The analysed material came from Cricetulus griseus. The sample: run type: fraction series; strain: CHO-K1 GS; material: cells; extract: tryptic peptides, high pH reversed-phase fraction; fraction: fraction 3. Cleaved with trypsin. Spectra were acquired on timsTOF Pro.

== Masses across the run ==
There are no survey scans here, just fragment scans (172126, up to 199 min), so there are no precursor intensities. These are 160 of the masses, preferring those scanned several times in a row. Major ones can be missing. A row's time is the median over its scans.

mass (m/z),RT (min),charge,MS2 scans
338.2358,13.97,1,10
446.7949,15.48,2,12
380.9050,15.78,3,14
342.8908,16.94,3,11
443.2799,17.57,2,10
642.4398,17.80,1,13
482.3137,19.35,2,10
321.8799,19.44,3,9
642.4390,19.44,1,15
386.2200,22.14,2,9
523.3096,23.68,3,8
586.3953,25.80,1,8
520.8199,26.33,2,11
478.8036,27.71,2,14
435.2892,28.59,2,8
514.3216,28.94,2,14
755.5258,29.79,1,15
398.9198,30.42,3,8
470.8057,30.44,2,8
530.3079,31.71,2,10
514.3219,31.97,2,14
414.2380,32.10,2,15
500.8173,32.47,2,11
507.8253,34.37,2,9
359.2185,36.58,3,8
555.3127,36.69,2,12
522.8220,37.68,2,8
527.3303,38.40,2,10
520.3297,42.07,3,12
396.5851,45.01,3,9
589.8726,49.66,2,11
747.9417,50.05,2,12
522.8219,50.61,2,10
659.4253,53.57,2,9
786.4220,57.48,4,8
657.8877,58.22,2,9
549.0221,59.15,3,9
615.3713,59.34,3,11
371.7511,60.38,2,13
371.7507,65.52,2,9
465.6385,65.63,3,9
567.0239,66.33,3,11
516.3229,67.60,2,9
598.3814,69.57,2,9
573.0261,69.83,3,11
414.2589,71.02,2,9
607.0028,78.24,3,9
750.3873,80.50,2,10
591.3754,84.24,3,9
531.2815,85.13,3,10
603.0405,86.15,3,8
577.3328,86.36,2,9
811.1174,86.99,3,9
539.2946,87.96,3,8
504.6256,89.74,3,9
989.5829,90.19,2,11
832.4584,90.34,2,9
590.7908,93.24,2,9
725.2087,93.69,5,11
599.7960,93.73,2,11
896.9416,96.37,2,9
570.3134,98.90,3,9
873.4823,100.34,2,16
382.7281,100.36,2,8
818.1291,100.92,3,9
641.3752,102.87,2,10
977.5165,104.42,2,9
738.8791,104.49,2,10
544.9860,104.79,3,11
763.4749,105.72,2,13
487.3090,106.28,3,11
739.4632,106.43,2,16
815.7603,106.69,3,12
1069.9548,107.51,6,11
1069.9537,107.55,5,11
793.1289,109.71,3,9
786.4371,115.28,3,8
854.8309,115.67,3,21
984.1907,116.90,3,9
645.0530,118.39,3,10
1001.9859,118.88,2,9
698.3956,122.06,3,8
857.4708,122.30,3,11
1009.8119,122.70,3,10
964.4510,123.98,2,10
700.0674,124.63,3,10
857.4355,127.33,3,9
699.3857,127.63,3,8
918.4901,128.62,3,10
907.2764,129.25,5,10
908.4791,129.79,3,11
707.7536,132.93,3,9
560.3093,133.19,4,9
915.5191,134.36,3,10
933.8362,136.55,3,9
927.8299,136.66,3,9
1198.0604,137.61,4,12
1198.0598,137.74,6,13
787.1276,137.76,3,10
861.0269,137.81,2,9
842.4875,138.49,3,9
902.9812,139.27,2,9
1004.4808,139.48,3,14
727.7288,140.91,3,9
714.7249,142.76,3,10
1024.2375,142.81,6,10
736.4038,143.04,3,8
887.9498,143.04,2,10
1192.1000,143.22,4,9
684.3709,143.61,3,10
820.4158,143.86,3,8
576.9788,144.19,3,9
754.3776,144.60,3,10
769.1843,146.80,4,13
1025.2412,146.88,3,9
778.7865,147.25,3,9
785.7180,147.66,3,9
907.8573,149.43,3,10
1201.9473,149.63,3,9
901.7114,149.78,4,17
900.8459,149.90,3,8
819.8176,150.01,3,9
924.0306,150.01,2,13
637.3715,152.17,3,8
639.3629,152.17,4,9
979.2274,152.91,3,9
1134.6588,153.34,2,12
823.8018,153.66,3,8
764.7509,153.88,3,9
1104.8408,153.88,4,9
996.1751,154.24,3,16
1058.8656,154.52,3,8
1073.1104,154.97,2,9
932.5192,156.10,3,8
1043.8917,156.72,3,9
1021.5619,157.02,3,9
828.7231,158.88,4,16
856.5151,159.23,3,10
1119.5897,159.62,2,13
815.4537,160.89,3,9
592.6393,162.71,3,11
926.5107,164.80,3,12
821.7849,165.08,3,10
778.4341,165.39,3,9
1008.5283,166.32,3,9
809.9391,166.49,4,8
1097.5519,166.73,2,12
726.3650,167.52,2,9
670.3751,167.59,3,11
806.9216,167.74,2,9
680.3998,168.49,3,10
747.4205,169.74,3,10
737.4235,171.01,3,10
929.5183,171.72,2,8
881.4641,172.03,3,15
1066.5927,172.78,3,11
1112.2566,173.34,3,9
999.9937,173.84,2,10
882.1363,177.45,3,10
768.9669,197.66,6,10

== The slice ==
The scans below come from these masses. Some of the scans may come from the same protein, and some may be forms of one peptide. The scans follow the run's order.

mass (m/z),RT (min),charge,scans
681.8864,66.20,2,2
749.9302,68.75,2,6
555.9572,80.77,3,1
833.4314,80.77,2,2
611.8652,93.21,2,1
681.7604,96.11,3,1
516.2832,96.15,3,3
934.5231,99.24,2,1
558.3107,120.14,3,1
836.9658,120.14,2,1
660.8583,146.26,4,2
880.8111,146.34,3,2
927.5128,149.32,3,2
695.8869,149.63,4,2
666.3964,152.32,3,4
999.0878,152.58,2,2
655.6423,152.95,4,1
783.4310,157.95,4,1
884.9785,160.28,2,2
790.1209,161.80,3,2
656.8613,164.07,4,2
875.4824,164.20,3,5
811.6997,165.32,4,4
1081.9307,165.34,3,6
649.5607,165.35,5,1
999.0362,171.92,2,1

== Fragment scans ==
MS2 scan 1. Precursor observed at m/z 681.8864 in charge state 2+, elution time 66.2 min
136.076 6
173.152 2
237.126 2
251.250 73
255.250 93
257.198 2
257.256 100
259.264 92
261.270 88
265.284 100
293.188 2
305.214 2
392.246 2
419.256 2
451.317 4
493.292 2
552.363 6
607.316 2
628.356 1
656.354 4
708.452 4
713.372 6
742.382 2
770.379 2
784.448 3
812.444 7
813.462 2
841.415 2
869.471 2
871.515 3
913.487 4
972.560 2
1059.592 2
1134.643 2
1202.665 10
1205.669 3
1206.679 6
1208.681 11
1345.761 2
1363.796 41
What it could be:
- [TMTpro]-NMGYAAK[TMTpro] (90%)
Annotation: 136.08 = immonium Y, 451.32 = y1+, 770.38 = b4+, 305.21 = intact tag, 419.26 = b1+, 841.42 = b5+, 607.32 = b3+, 742.38 = a4+
Another precursor seems to contribute: [TMTpro]-STYGVTK[TMTpro], 2+, precursor 682.41. Ions: 493.29 = b2+, 552.36 = y2+, 656.35 = b3+, 708.45 = y4+, 713.37 = b4+, 812.44 = b5+, 871.52 = y5+, 913.49 = b6+, 972.56 = y6+

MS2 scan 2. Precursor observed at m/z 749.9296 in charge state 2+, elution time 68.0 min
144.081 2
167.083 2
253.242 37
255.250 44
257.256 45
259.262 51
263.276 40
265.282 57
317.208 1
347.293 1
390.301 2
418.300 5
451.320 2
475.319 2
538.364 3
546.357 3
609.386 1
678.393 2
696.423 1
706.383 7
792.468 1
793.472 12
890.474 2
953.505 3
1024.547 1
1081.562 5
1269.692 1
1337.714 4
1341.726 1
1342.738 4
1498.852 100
What it could be:
- [TMTpro]-IGAC[Carbamidomethyl]PSASK[TMTpro] (90%)
Annotation: 1498.85 = precursor+, 793.47 = y5+, 706.38 = b4+, 418.30 = b1+, 1081.56 = y8+, 546.36 = b3+, 953.51 = y6+, 678.39 = a4+, 475.32 = b2+, 451.32 = y1+, 390.30 = a1+, 890.47 = b6+, 609.39 = y3+, 696.42 = y4+, 1024.55 = y7+

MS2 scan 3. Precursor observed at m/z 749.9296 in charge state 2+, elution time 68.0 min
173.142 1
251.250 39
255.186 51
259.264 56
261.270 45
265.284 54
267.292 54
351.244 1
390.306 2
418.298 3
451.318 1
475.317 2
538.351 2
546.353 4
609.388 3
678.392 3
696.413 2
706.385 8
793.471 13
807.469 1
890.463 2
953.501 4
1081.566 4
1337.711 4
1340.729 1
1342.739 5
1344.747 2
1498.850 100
Same precursor as scan 2 and at about the same time. The peaks in common include that scan's b4+, b6+, y1+, y3+, y4+, y5+, y6+ and y8+.
What it could be:
- [TMTpro]-IGAC[Carbamidomethyl]PSASK[TMTpro] (90%)
Annotation: 1498.85 = precursor+, 793.47 = y5+, 706.39 = b4+, 1081.57 = y8+, 546.35 = b3+, 953.50 = y6+, 418.30 = b1+, 609.39 = y3+, 678.39 = a4+, 696.41 = y4+, 538.35 = y2+, 475.32 = b2+, 390.31 = a1+, 890.46 = b6+, 451.32 = y1+

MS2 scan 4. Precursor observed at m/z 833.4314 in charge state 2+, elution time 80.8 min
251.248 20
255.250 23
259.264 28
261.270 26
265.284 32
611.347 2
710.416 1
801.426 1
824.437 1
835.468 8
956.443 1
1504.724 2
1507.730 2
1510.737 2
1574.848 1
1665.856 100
What it could be:
- [TMTpro]-TGGFC[Carbamidomethyl]EVC[Carbamidomethyl]K[TMTpro] (90%)
Annotation: 1665.86 = precursor+, 611.35 = y2+, 710.42 = y3+, 956.44 = b6+, 824.44 = precursor-H2O++

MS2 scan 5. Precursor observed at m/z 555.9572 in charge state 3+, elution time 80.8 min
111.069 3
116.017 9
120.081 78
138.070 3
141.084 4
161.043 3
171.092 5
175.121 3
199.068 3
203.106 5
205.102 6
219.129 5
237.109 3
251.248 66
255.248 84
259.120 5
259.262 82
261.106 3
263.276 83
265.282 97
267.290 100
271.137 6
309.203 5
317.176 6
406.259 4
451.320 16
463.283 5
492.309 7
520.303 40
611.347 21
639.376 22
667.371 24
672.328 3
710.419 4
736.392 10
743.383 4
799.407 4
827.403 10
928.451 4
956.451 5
Same neutral mass as scan 4, in a different charge state and at about the same time. Shared peaks include scan 4's b6+, y2+ and y3+.
What it could be:
- [TMTpro]-TGGFC[Carbamidomethyl]EVC[Carbamidomethyl]K[TMTpro] (99%)
Annotation: 120.08 = immonium F, 520.30 = b3+, 667.37 = b4+, 639.38 = a4+, 611.35 = y2+, 451.32 = y1+, 827.40 = b5+, 492.31 = a3+, 463.28 = b2+, 956.45 = b6+, 406.26 = b1+, 710.42 = y3+, 928.45 = a6+, 799.41 = a5+

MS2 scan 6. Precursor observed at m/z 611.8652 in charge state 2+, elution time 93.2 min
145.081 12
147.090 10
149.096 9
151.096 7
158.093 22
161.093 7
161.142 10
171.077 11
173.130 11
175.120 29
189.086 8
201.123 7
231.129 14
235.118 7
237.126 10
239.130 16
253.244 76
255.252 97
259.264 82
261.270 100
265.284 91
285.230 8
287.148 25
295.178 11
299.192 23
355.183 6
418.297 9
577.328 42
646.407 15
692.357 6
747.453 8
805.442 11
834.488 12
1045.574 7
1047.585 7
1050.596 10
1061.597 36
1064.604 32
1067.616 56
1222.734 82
What it could be:
- [TMTpro]-IIDTSLTR (90%)
Annotation: 1222.73 = precursor+, 577.33 = y5+, 175.12 = y1+, 158.09 = y1-NH3+, 646.41 = b3+, 834.49 = b5+, 805.44 = y7+, 418.30 = b1+, 747.45 = b4+, 692.36 = y6+

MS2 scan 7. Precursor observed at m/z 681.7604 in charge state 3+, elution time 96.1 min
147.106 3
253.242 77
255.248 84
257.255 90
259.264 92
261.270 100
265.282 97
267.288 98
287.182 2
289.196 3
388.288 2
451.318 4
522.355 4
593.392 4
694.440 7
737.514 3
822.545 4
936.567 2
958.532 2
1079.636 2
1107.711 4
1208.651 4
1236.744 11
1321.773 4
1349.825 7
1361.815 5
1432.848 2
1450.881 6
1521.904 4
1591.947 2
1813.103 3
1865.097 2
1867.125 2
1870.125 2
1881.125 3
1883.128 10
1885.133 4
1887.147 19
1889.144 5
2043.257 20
What it could be:
- [TMTpro]-K[TMTpro]IEQELTAAK[TMTpro] (90%)
Annotation: 2043.26 = precursor+, 1236.74 = b5+, 694.44 = y4+, 1349.83 = b6+, 1450.88 = b7+, 593.39 = y3+, 522.36 = y2+, 1521.90 = b8+, 451.32 = y1+, 737.51 = b1+, 936.57 = y6+

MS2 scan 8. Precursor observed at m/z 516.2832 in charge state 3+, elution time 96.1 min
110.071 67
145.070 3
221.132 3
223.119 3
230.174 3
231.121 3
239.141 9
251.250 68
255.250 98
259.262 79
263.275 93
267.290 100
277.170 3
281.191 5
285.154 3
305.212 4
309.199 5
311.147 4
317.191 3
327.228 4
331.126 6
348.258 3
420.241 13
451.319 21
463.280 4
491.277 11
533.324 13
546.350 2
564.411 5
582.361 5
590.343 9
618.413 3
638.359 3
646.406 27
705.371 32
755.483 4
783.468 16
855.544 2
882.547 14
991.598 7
What it could be:
- [TMTpro]-DAVDLM[Oxidation]MK[TMTpro] (90%)
Annotation: 705.37 = b4+, 451.32 = y1+, 420.24 = b1+, 491.28 = b2+, 590.34 = b3+, 582.36 = y2+, 463.28 = a2+, 305.21 = intact tag

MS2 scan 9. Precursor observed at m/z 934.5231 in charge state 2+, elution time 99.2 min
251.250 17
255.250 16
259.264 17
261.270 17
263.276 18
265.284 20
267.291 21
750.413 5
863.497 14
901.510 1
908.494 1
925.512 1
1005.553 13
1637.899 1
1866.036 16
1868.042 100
What it could be:
- [TMTpro]-AC[Carbamidomethyl]TLIPGPDSTK[TMTpro] (90%)
Annotation: 1868.04 = precursor+, 863.50 = b5+, 1005.55 = y7+, 750.41 = b4+, 925.51 = precursor-H2O++, 908.49 = y6+

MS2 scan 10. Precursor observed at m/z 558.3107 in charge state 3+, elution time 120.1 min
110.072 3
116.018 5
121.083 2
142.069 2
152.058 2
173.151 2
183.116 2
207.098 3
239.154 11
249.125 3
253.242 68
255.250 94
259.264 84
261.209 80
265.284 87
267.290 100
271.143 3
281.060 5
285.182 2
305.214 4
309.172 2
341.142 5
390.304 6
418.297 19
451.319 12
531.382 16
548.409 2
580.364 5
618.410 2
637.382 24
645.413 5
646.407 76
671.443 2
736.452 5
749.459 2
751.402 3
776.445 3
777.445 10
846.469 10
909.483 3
What it could be:
- [TMTpro]-LLDMC[Carbamidomethyl]VGEK[TMTpro] (99%)
Annotation: 646.41 = b3+, 637.38 = y3+, 418.30 = b1+, 531.38 = b2+, 451.32 = y1+, 777.45 = b4+, 390.30 = a1+, 580.36 = y2+, 736.45 = y4+, 305.21 = intact tag, 618.41 = a3+

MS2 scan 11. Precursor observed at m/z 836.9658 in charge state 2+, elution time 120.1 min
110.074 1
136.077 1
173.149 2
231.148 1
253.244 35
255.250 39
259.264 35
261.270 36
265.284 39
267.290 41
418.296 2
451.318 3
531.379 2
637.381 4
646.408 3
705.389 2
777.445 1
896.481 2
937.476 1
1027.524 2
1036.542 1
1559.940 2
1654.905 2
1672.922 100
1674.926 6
Same neutral mass as scan 10, in a different charge state and at about the same time. Shared peaks include scan 10's b1+, b2+, b3+, b4+, y1+ and y3+.
What it could be:
- [TMTpro]-LLDMC[Carbamidomethyl]VGEK[TMTpro] (90%)
Annotation: 1672.92 = precursor+, 637.38 = y3+, 646.41 = b3+, 451.32 = y1+, 418.30 = b1+, 1027.52 = y6+, 531.38 = b2+, 896.48 = y5+, 937.48 = b5+, 1036.54 = b6+, 777.45 = b4+

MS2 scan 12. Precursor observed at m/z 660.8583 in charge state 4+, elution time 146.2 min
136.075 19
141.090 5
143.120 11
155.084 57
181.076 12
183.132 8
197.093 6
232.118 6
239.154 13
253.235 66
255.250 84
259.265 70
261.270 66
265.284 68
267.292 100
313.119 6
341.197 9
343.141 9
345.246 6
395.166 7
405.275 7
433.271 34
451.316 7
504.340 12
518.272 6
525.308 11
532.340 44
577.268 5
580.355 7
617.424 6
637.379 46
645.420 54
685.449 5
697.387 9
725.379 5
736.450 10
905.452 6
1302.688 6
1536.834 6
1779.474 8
Against scan 10, this peptide measures about 967.49 Da heavier. Shared peaks include that scan's y1+, y2+, y3+ and y4+.
What it could be:
- [TMTpro]-QVIPGLEQSLLDM[Oxidation]C[Carbamidomethyl]VGEK[TMTpro] (90%)
Annotation: 645.42 = b3+, 637.38 = y3+, 532.34 = b2+, 433.27 = b1+, 504.34 = a2+, 736.45 = y4+, 451.32 = y1+, 405.28 = a1+, 580.36 = y2+, 617.42 = a3+

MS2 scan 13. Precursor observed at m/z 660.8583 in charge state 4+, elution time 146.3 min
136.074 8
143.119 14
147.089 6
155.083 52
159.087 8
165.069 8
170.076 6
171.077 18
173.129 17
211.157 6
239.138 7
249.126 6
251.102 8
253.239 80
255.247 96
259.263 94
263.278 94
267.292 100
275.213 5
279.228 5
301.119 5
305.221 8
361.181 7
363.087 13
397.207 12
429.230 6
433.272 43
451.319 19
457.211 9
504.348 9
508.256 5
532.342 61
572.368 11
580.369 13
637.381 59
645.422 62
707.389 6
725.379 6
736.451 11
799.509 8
Same precursor as scan 12 and at about the same time. Recurring here: scan 12's b1+, b2+, b3+, y1+, y2+, y3+ and y4+.
What it could be:
- [TMTpro]-QVIPGLEQSLLDM[Oxidation]C[Carbamidomethyl]VGEK[TMTpro] (90%)
Annotation: 645.42 = b3+, 532.34 = b2+, 637.38 = y3+, 433.27 = b1+, 451.32 = y1+, 580.37 = y2+, 397.21 = int PGLE, 736.45 = y4+, 504.35 = a2+, 799.51 = b5+, 429.23 = int SLLD

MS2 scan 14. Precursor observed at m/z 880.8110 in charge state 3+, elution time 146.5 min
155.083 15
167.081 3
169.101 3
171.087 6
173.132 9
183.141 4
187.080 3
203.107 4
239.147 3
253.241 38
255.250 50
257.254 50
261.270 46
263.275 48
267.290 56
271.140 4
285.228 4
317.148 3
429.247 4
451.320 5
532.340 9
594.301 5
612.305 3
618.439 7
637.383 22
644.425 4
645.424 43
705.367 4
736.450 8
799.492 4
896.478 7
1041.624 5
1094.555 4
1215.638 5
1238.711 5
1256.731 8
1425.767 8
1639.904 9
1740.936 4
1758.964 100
The same neutral mass as scan 12, in a different charge state and at about the same time. Recurring here: that scan's b2+, b3+, y1+, y3+ and y4+.
What it could be:
- [TMTpro]-QVIPGLEQSLLDM[Oxidation]C[Carbamidomethyl]VGEK[TMTpro] (99%)
Annotation: 645.42 = b3+, 637.38 = y3+, 532.34 = b2+, 736.45 = y4+, 896.48 = y5+, 1238.71 = b9-H2O+, 451.32 = y1+, 1041.62 = b7+, 799.49 = b5+

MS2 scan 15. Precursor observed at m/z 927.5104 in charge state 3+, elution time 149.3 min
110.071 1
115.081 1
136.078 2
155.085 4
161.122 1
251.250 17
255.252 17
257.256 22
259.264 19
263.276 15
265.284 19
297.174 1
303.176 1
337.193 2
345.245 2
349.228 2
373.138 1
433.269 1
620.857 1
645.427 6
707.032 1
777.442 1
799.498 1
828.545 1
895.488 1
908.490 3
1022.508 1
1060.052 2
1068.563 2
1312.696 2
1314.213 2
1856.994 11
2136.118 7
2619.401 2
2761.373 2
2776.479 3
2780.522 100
What it could be:
- [TMTpro]-QVIPGLEQSLLDMC[Carbamidomethyl]VGEK[TMTpro]R (60%)
- none of these (40%)
Annotation: 2780.52 = precursor+, 2136.12 = y16+, 645.43 = b3+, 1068.56 = y16++, 1060.05 = y16-NH3++, 799.50 = b5+

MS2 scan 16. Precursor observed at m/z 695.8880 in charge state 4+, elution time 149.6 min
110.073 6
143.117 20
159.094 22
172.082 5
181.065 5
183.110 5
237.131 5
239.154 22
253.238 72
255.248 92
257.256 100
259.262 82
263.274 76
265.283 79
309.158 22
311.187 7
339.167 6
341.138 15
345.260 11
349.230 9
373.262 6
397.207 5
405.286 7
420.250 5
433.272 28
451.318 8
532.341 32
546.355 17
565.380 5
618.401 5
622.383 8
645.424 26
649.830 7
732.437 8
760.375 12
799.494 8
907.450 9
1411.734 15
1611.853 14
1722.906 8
Against scan 14, the neutral mass is about 140.11 Da heavier. Shared peaks include that scan's b2+, b3+ and b5+.
What it could be:
- [TMTpro]-QVIPGLEQSLLDMC[Carbamidomethyl]VGEK[TMTpro]R (90%)
Annotation: 532.34 = b2+, 433.27 = b1+, 645.42 = b3+, 1411.73 = y9+, 1611.85 = y11+, 799.49 = b5+, 649.83 = y8++

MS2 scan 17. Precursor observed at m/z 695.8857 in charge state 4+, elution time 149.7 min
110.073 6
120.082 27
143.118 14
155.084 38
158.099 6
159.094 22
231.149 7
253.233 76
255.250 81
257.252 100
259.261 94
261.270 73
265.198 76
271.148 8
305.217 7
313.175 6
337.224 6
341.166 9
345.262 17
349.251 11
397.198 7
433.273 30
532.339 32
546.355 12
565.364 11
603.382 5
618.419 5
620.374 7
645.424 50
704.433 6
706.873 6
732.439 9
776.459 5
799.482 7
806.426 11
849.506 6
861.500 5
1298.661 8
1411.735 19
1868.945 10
The same precursor as scan 16 and at about the same time. Recurring here: scan 16's b1+, b2+, b3+ and y9+.
What it could be:
- [TMTpro]-QVIPGLEQSLLDMC[Carbamidomethyl]VGEK[TMTpro]R (90%)
Annotation: 645.42 = b3+, 532.34 = b2+, 433.27 = b1+, 1411.74 = y9+, 806.43 = y11++, 1868.95 = y13+, 1298.66 = y8+, 776.46 = y4-NH3+

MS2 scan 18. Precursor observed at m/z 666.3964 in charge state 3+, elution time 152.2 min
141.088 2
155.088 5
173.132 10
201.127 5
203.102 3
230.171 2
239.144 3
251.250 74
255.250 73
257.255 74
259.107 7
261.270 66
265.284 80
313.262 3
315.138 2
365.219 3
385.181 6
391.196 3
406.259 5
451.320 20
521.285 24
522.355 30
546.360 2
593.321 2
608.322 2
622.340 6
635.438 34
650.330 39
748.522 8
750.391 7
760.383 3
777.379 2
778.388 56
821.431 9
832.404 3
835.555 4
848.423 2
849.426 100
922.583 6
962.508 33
What it could be:
- [TMTpro]-TDEQALLSSILAK[TMTpro] (99%)
Annotation: 849.43 = b5+, 778.39 = b4+, 650.33 = b3+, 635.44 = y3+, 962.51 = b6+, 522.36 = y2+, 521.29 = b2+, 451.32 = y1+, 821.43 = a5+, 748.52 = y4+, 750.39 = a4+, 922.58 = y6+, 622.34 = a3+, 406.26 = b1+, 835.56 = y5+, 832.40 = b5-NH3+, 760.38 = b4-H2O+

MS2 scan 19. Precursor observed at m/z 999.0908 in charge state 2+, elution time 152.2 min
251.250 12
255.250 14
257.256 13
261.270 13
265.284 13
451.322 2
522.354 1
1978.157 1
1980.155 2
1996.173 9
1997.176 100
What it could be:
- [TMTpro]-TDEQALLSSILAK[TMTpro] (60%)
- none of these (40%)
Annotation: 1997.18 = precursor+, 451.32 = y1+, 522.35 = y2+

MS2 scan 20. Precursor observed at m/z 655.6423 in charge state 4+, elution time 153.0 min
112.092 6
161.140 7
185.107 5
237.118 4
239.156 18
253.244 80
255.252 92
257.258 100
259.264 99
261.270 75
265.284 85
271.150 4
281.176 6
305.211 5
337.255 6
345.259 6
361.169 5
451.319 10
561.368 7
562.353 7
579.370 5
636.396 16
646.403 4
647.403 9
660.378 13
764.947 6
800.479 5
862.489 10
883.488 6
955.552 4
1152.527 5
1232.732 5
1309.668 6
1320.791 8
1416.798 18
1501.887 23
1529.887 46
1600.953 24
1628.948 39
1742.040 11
What it could be:
- [TMTpro]-IIDTSLTRDPLVIELGQK[TMTpro] (99%)
Annotation: 1529.89 = b11+, 1628.95 = b12+, 1600.95 = a12+, 1501.89 = a11+, 1416.80 = b10+, 636.40 = y3+, 660.38 = b9++, 1742.04 = b13+, 451.32 = y1+, 562.35 = y2-NH3+, 561.37 = y2-H2O+, 305.21 = intact tag, 579.37 = y2+, 646.40 = b3+

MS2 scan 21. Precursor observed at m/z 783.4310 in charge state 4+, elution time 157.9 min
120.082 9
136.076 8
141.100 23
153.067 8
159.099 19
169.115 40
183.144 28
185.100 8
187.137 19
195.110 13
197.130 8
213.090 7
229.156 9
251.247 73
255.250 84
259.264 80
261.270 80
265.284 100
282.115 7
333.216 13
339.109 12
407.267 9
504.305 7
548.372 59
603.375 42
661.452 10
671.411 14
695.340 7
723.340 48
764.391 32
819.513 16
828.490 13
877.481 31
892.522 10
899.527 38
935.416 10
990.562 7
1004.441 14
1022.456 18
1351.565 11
What it could be:
- [TMTpro]-C[Carbamidomethyl]SGNPDSVETLEQPAVPILSALPK[TMTpro] (90%)
Annotation: 548.37 = y2+, 723.34 = b4+, 1022.46 = b7+, 819.51 = y5+, 1004.44 = b7-H2O+, 661.45 = y3+, 935.42 = b6+, 695.34 = a4+

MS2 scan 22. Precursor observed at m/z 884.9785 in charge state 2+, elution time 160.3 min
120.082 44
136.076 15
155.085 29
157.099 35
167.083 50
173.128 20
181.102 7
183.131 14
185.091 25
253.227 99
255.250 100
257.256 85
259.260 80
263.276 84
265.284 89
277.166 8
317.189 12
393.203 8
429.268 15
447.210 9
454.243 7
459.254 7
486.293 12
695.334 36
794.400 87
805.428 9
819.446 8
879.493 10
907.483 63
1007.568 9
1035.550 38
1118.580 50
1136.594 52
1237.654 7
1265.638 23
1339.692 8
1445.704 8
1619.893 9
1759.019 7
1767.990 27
What it could be:
- [TMTpro]-C[Carbamidomethyl]TEVIQTFGPSLL (99%)
Annotation: 794.40 = b4+, 907.48 = b5+, 1136.59 = b7+, 1118.58 = b7-H2O+, 120.08 = immonium F, 1035.55 = b6+, 695.33 = b3+, 1265.64 = b8-H2O+, 429.27 = y4+, 486.29 = y5+, 879.49 = a5+

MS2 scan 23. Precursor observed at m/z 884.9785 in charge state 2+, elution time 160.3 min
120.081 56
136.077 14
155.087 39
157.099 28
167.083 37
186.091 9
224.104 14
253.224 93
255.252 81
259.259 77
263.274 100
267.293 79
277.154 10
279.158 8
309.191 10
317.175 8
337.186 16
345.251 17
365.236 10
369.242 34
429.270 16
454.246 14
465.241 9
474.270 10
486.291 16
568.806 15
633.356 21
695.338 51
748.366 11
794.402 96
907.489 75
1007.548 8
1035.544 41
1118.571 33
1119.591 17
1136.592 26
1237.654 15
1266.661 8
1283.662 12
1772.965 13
Same precursor as scan 22 and at about the same time. The peaks in common include scan 22's b3+, b4+, b5+, b6+, b7+, y4+ and y5+.
What it could be:
- [TMTpro]-C[Carbamidomethyl]TEVIQTFGPSLL (99%)
Annotation: 794.40 = b4+, 907.49 = b5+, 120.08 = immonium F, 695.34 = b3+, 1035.54 = b6+, 1118.57 = b7-H2O+, 1136.59 = b7+, 633.36 = y6+, 486.29 = y5+, 429.27 = y4+, 1283.66 = b8+, 465.24 = b1+, 1007.55 = a6+

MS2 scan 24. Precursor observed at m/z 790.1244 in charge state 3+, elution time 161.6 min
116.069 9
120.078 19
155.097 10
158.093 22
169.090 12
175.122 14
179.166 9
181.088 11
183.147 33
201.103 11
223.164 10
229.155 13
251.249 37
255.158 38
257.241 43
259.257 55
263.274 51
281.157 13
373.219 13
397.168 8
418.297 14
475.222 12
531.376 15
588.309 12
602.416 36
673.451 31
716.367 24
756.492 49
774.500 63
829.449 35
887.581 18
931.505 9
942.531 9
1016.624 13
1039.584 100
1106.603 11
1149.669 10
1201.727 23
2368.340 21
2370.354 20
What it could be:
- [TMTpro]-IIAATIENAQPILQIDNAR (70%)
- [TMTpro]-IIAATLENAQPILQIDNAR (25%)
Annotation (first sequence): 1039.58 = y9+, 774.50 = b5+, 756.49 = b5-H2O+, 602.42 = b3+, 829.45 = y7+, 673.45 = b4+, 716.37 = y6+, 158.09 = y1-NH3+, 2368.34 = precursor+, 887.58 = b6+, 531.38 = b2+, 418.30 = b1+, 175.12 = y1+, 1016.62 = b7+, 588.31 = y5+, 475.22 = y4+, 942.53 = y8+

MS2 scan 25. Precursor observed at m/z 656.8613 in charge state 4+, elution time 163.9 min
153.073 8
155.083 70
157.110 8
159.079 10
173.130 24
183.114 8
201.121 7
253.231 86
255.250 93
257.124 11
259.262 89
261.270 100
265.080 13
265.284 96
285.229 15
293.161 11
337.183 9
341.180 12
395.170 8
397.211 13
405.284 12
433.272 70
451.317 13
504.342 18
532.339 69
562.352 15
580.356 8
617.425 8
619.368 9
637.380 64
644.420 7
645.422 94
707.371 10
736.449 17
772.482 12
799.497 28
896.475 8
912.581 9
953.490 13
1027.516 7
Against scan 12, this peptide measures about 15.99 Da lighter. Shared peaks include that scan's b1+, b2+, b3+, y1+, y2+, y3+ and y4+.
What it could be:
- [TMTpro]-QVIPGLEQSLLDMC[Carbamidomethyl]VGEK[TMTpro] (99%)
Annotation: 645.42 = b3+, 433.27 = b1+, 532.34 = b2+, 637.38 = y3+, 799.50 = b5+, 504.34 = a2+, 736.45 = y4+, 562.35 = y2-H2O+, 451.32 = y1+, 619.37 = y3-H2O+, 912.58 = b6+, 580.36 = y2+, 896.48 = y5+, 617.43 = a3+, 1027.52 = y6+

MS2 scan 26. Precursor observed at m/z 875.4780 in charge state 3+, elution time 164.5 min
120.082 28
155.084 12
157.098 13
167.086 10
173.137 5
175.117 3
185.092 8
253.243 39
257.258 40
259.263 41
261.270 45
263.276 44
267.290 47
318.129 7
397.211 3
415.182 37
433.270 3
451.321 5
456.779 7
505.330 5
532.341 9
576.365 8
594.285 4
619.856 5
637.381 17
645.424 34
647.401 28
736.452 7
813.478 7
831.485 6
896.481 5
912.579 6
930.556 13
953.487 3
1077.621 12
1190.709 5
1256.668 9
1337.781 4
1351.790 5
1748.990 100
The same neutral mass as scan 25, in a different charge state. Shared peaks include scan 25's b1+, b2+, b3+, b6+, y1+, y3+, y4+ and y5+.
What it could be:
- [TMTpro]-QVIPGLEQSLLDMC[Carbamidomethyl]VGEK[TMTpro] (90%)
Annotation: 645.42 = b3+, 637.38 = y3+, 532.34 = b2+, 736.45 = y4+, 912.58 = b6+, 896.48 = y5+, 451.32 = y1+, 1351.79 = b10-H2O+, 433.27 = b1+

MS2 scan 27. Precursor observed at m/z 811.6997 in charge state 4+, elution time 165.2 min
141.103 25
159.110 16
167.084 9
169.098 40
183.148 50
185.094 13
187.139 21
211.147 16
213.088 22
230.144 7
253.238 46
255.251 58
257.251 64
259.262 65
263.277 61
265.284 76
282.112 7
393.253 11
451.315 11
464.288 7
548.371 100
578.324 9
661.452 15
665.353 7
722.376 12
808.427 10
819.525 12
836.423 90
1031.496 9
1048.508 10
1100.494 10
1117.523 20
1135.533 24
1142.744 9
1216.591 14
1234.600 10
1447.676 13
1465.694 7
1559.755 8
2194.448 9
Against scan 21, the neutral mass is about 113.07 Da heavier. The peaks in common include that scan's y2+, y3+ and y5+. Moved by the same mass: scan 21's b4+ to 836.42 (b5+ here), b6+ to 1048.51 (b7+ here), b7+ to 1135.53 (b8+ here).
What it could be:
- [TMTpro]-LC[Carbamidomethyl]SGNPDSVETLEQPAVPILSALPK[TMTpro] (99%)
Annotation: 548.37 = y2+, 836.42 = b5+, 1135.53 = b8+, 1117.52 = b8-H2O+, 661.45 = y3+, 1216.59 = b9-H2O+, 1447.68 = b11-NH3+, 819.53 = y5+, 722.38 = b4+, 451.32 = y1+, 1234.60 = b9+, 808.43 = a5+, 1048.51 = b7+, 1142.74 = y8+, 578.32 = b2+, 1559.76 = b12-H2O+, 665.35 = b3+

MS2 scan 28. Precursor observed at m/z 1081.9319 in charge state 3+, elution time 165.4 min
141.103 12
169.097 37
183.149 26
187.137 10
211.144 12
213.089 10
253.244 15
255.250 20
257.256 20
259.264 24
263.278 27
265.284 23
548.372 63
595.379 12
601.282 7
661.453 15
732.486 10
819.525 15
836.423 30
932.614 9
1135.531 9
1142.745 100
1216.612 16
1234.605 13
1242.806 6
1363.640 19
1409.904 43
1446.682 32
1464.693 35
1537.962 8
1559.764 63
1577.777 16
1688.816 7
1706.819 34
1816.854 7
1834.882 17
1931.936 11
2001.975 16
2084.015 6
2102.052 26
Same neutral mass as scan 27, in a different charge state and at about the same time. The peaks in common include that scan's b5+, b8+, b9+, y2+, y3+, y5+ and y8+.
What it could be:
- [TMTpro]-LC[Carbamidomethyl]SGNPDSVETLEQPAVPILSALPK[TMTpro] (99%)
Annotation: 1142.75 = y8+, 548.37 = y2+, 1559.76 = b12-H2O+, 1409.90 = y11+, 169.10 = int PA, 1464.69 = b11+, 1706.82 = b13+, 1446.68 = b11-H2O+, 836.42 = b5+, 2102.05 = b17+, 183.15 = int PI-CO, 1363.64 = b10+, 1834.88 = b14+, 1577.78 = b12+, 661.45 = y3+, 819.53 = y5+, 1234.61 = b9+, 141.10 = int PA-CO, 595.38 = int PILSAL, 211.14 = int PI, 1931.94 = b15+, 732.49 = y4+, 1135.53 = b8+, 932.61 = y6+, 1537.96 = y12+, 1816.85 = b14-H2O+, 1688.82 = b13-H2O+, 2084.02 = b17-H2O+

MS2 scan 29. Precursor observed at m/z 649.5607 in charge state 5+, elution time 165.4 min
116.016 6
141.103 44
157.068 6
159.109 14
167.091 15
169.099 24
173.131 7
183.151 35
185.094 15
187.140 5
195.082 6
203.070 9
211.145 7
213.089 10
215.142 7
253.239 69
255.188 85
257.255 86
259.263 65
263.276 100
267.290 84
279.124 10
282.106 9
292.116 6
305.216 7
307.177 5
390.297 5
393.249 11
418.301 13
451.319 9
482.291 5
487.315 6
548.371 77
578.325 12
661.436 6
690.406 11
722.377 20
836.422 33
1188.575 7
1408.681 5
Same neutral mass as scan 27, at another charge and at about the same time. The peaks in common include scan 27's b2+, b4+, b5+, y1+ and y2+.
What it could be:
- [TMTpro]-LC[Carbamidomethyl]SGNPDSVETLEQPAVPILSALPK[TMTpro] (90%)
Annotation: 548.37 = y2+, 836.42 = b5+, 722.38 = b4+, 418.30 = b1+, 578.33 = b2+, 451.32 = y1+, 305.22 = intact tag, 390.30 = a1+

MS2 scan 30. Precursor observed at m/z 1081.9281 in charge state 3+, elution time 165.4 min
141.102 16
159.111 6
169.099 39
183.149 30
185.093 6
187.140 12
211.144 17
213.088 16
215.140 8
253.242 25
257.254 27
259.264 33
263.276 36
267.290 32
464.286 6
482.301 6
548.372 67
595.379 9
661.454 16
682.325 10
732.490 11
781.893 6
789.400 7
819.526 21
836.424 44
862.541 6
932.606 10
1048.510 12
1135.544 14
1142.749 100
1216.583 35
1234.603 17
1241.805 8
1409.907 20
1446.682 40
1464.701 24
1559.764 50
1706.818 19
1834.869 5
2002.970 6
The same neutral mass as scan 27, at another charge and at about the same time. The peaks in common include that scan's b5+, b7+, b8+, b9+, y2+, y3+, y5+ and y8+.
What it could be:
- [TMTpro]-LC[Carbamidomethyl]SGNPDSVETLEQPAVPILSALPK[TMTpro] (99%)
Annotation: 1142.75 = y8+, 548.37 = y2+, 1559.76 = b12-H2O+, 836.42 = b5+, 1446.68 = b11-H2O+, 1216.58 = b9-H2O+, 183.15 = int PI-CO, 1464.70 = b11+, 819.53 = y5+, 1409.91 = y11+, 1706.82 = b13+, 1234.60 = b9+, 211.14 = int PI, 661.45 = y3+, 213.09 = int PD, 1135.54 = b8+, 1048.51 = b7+, 732.49 = y4+, 932.61 = y6+, 595.38 = int PILSAL, 1241.81 = y9+, 215.14 = int TL, 185.09 = int PD-CO, 2002.97 = b16+, 1834.87 = b14+

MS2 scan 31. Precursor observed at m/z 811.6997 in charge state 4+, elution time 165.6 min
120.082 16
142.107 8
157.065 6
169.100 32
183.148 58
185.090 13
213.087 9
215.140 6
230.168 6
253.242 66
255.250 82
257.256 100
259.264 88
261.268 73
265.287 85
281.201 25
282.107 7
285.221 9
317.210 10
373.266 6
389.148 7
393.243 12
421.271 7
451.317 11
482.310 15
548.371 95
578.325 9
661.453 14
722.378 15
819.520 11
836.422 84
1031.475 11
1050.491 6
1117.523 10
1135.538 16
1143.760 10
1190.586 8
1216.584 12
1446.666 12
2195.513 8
The same precursor as scan 27 and at about the same time. Shared peaks include scan 27's b2+, b4+, b5+, b8+, y1+, y2+, y3+ and y5+.
What it could be:
- [TMTpro]-LC[Carbamidomethyl]SGNPDSVETLEQPAVPILSALPK[TMTpro] (90%)
Annotation: 548.37 = y2+, 836.42 = b5+, 1135.54 = b8+, 722.38 = b4+, 661.45 = y3+, 1446.67 = b11-H2O+, 1216.58 = b9-H2O+, 1031.48 = b7-NH3+, 451.32 = y1+, 819.52 = y5+, 1117.52 = b8-H2O+, 578.33 = b2+

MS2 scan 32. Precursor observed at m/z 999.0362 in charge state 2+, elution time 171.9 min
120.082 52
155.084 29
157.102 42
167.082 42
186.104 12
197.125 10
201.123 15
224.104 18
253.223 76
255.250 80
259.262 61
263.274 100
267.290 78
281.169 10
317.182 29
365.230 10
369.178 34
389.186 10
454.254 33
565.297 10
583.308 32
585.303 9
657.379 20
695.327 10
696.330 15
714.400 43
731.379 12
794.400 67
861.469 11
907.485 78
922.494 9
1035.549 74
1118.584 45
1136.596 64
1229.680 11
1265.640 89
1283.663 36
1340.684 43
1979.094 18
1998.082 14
Relative to scan 22, this peptide measures about 228.12 Da heavier. Recurring here: that scan's b3+, b4+, b5+, b6+ and b7+. Moved by the same mass: that scan's y4+ to 657.38 (y6+ here), y5+ to 714.40 (y7+ here).
What it could be:
- [TMTpro]-C[Carbamidomethyl]TEVIQTFGPSLLDI (99%)
Annotation: 1265.64 = b8-H2O+, 907.49 = b5+, 1035.55 = b6+, 794.40 = b4+, 1136.60 = b7+, 120.08 = immonium F, 1118.58 = b7-H2O+, 1340.68 = b9+, 714.40 = y7+, 1283.66 = b8+, 657.38 = y6+, 201.12 = int SL, 861.47 = y8+, 695.33 = b3+

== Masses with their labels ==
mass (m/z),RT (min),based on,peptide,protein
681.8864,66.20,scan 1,[TMTpro]-NMGYAAK[TMTpro],Chmp4b
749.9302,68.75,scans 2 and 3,[TMTpro]-IGAC[Carbamidomethyl]PSASK[TMTpro],Psap
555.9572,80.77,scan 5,[TMTpro]-TGGFC[Carbamidomethyl]EVC[Carbamidomethyl]K[TMTpro],Psap
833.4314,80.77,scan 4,[TMTpro]-TGGFC[Carbamidomethyl]EVC[Carbamidomethyl]K[TMTpro],Psap
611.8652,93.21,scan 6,[TMTpro]-IIDTSLTR,Fkbp11
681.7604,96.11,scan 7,[TMTpro]-K[TMTpro]IEQELTAAK[TMTpro],Chmp4b
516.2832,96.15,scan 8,[TMTpro]-DAVDLM[Oxidation]MK[TMTpro],Psap
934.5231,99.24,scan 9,[TMTpro]-AC[Carbamidomethyl]TLIPGPDSTK[TMTpro],Psap
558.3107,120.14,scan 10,[TMTpro]-LLDMC[Carbamidomethyl]VGEK[TMTpro],Fkbp11
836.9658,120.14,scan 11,[TMTpro]-LLDMC[Carbamidomethyl]VGEK[TMTpro],Fkbp11
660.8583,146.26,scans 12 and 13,[TMTpro]-QVIPGLEQSLLDM[Oxidation]C[Carbamidomethyl]VGEK[TMTpro],Fkbp11
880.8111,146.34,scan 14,[TMTpro]-QVIPGLEQSLLDM[Oxidation]C[Carbamidomethyl]VGEK[TMTpro],Fkbp11
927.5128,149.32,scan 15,[TMTpro]-QVIPGLEQSLLDMC[Carbamidomethyl]VGEK[TMTpro]R (uncertain),"Fkbp11, if the peptide is right"
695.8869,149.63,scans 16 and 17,[TMTpro]-QVIPGLEQSLLDMC[Carbamidomethyl]VGEK[TMTpro]R,Fkbp11
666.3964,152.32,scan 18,[TMTpro]-TDEQALLSSILAK[TMTpro],Ragulator complex protein LAMTOR1 (A0A061IFA5)
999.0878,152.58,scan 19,[TMTpro]-TDEQALLSSILAK[TMTpro] (uncertain),"Ragulator complex protein LAMTOR1 (A0A061IFA5), if the peptide is right"
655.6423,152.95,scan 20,[TMTpro]-IIDTSLTRDPLVIELGQK[TMTpro],Fkbp11
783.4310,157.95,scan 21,[TMTpro]-C[Carbamidomethyl]SGNPDSVETLEQPAVPILSALPK[TMTpro],Psap
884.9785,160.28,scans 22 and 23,[TMTpro]-C[Carbamidomethyl]TEVIQTFGPSLL,Psap
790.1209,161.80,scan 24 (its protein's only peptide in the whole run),[TMTpro]-IIAATIENAQPILQIDNAR (I or L uncertain),"KRT16 of Homo sapiens (or a close relative), a contaminant (rests on one peptide)"
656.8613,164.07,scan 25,[TMTpro]-QVIPGLEQSLLDMC[Carbamidomethyl]VGEK[TMTpro],Fkbp11
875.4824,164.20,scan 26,[TMTpro]-QVIPGLEQSLLDMC[Carbamidomethyl]VGEK[TMTpro],Fkbp11
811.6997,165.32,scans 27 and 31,[TMTpro]-LC[Carbamidomethyl]SGNPDSVETLEQPAVPILSALPK[TMTpro],Psap
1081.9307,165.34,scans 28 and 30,[TMTpro]-LC[Carbamidomethyl]SGNPDSVETLEQPAVPILSALPK[TMTpro],Psap
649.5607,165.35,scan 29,[TMTpro]-LC[Carbamidomethyl]SGNPDSVETLEQPAVPILSALPK[TMTpro],Psap
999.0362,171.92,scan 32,[TMTpro]-C[Carbamidomethyl]TEVIQTFGPSLLDI,Psap

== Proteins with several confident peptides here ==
- Scans 1 and 7: 2 peptides of Charged multivesicular body protein 4B (Chmp4b, A0A3L7HDT3). These scans cover residues 46-55 and 108-114 of its 224 residues.
- Scans 2, 3, 4, 5, 8, 9, 21, 22, 23, 27, 28, 29, 30, 31 and 32: 8 peptides of Prosaposin (Psap, A0A9J7J6G5). These scans cover residues 321-328, 333-359, 374-398, 411-419 and 485-493 of its 530 residues.
- Scans 6, 10, 11, 12, 13, 14, 16, 17, 20, 25 and 26: 5 peptides of peptidylprolyl isomerase (Fkbp11, A0A9J7FAH4). These scans cover residues 73-109 of its 221 residues. Scan 15 may belong here too.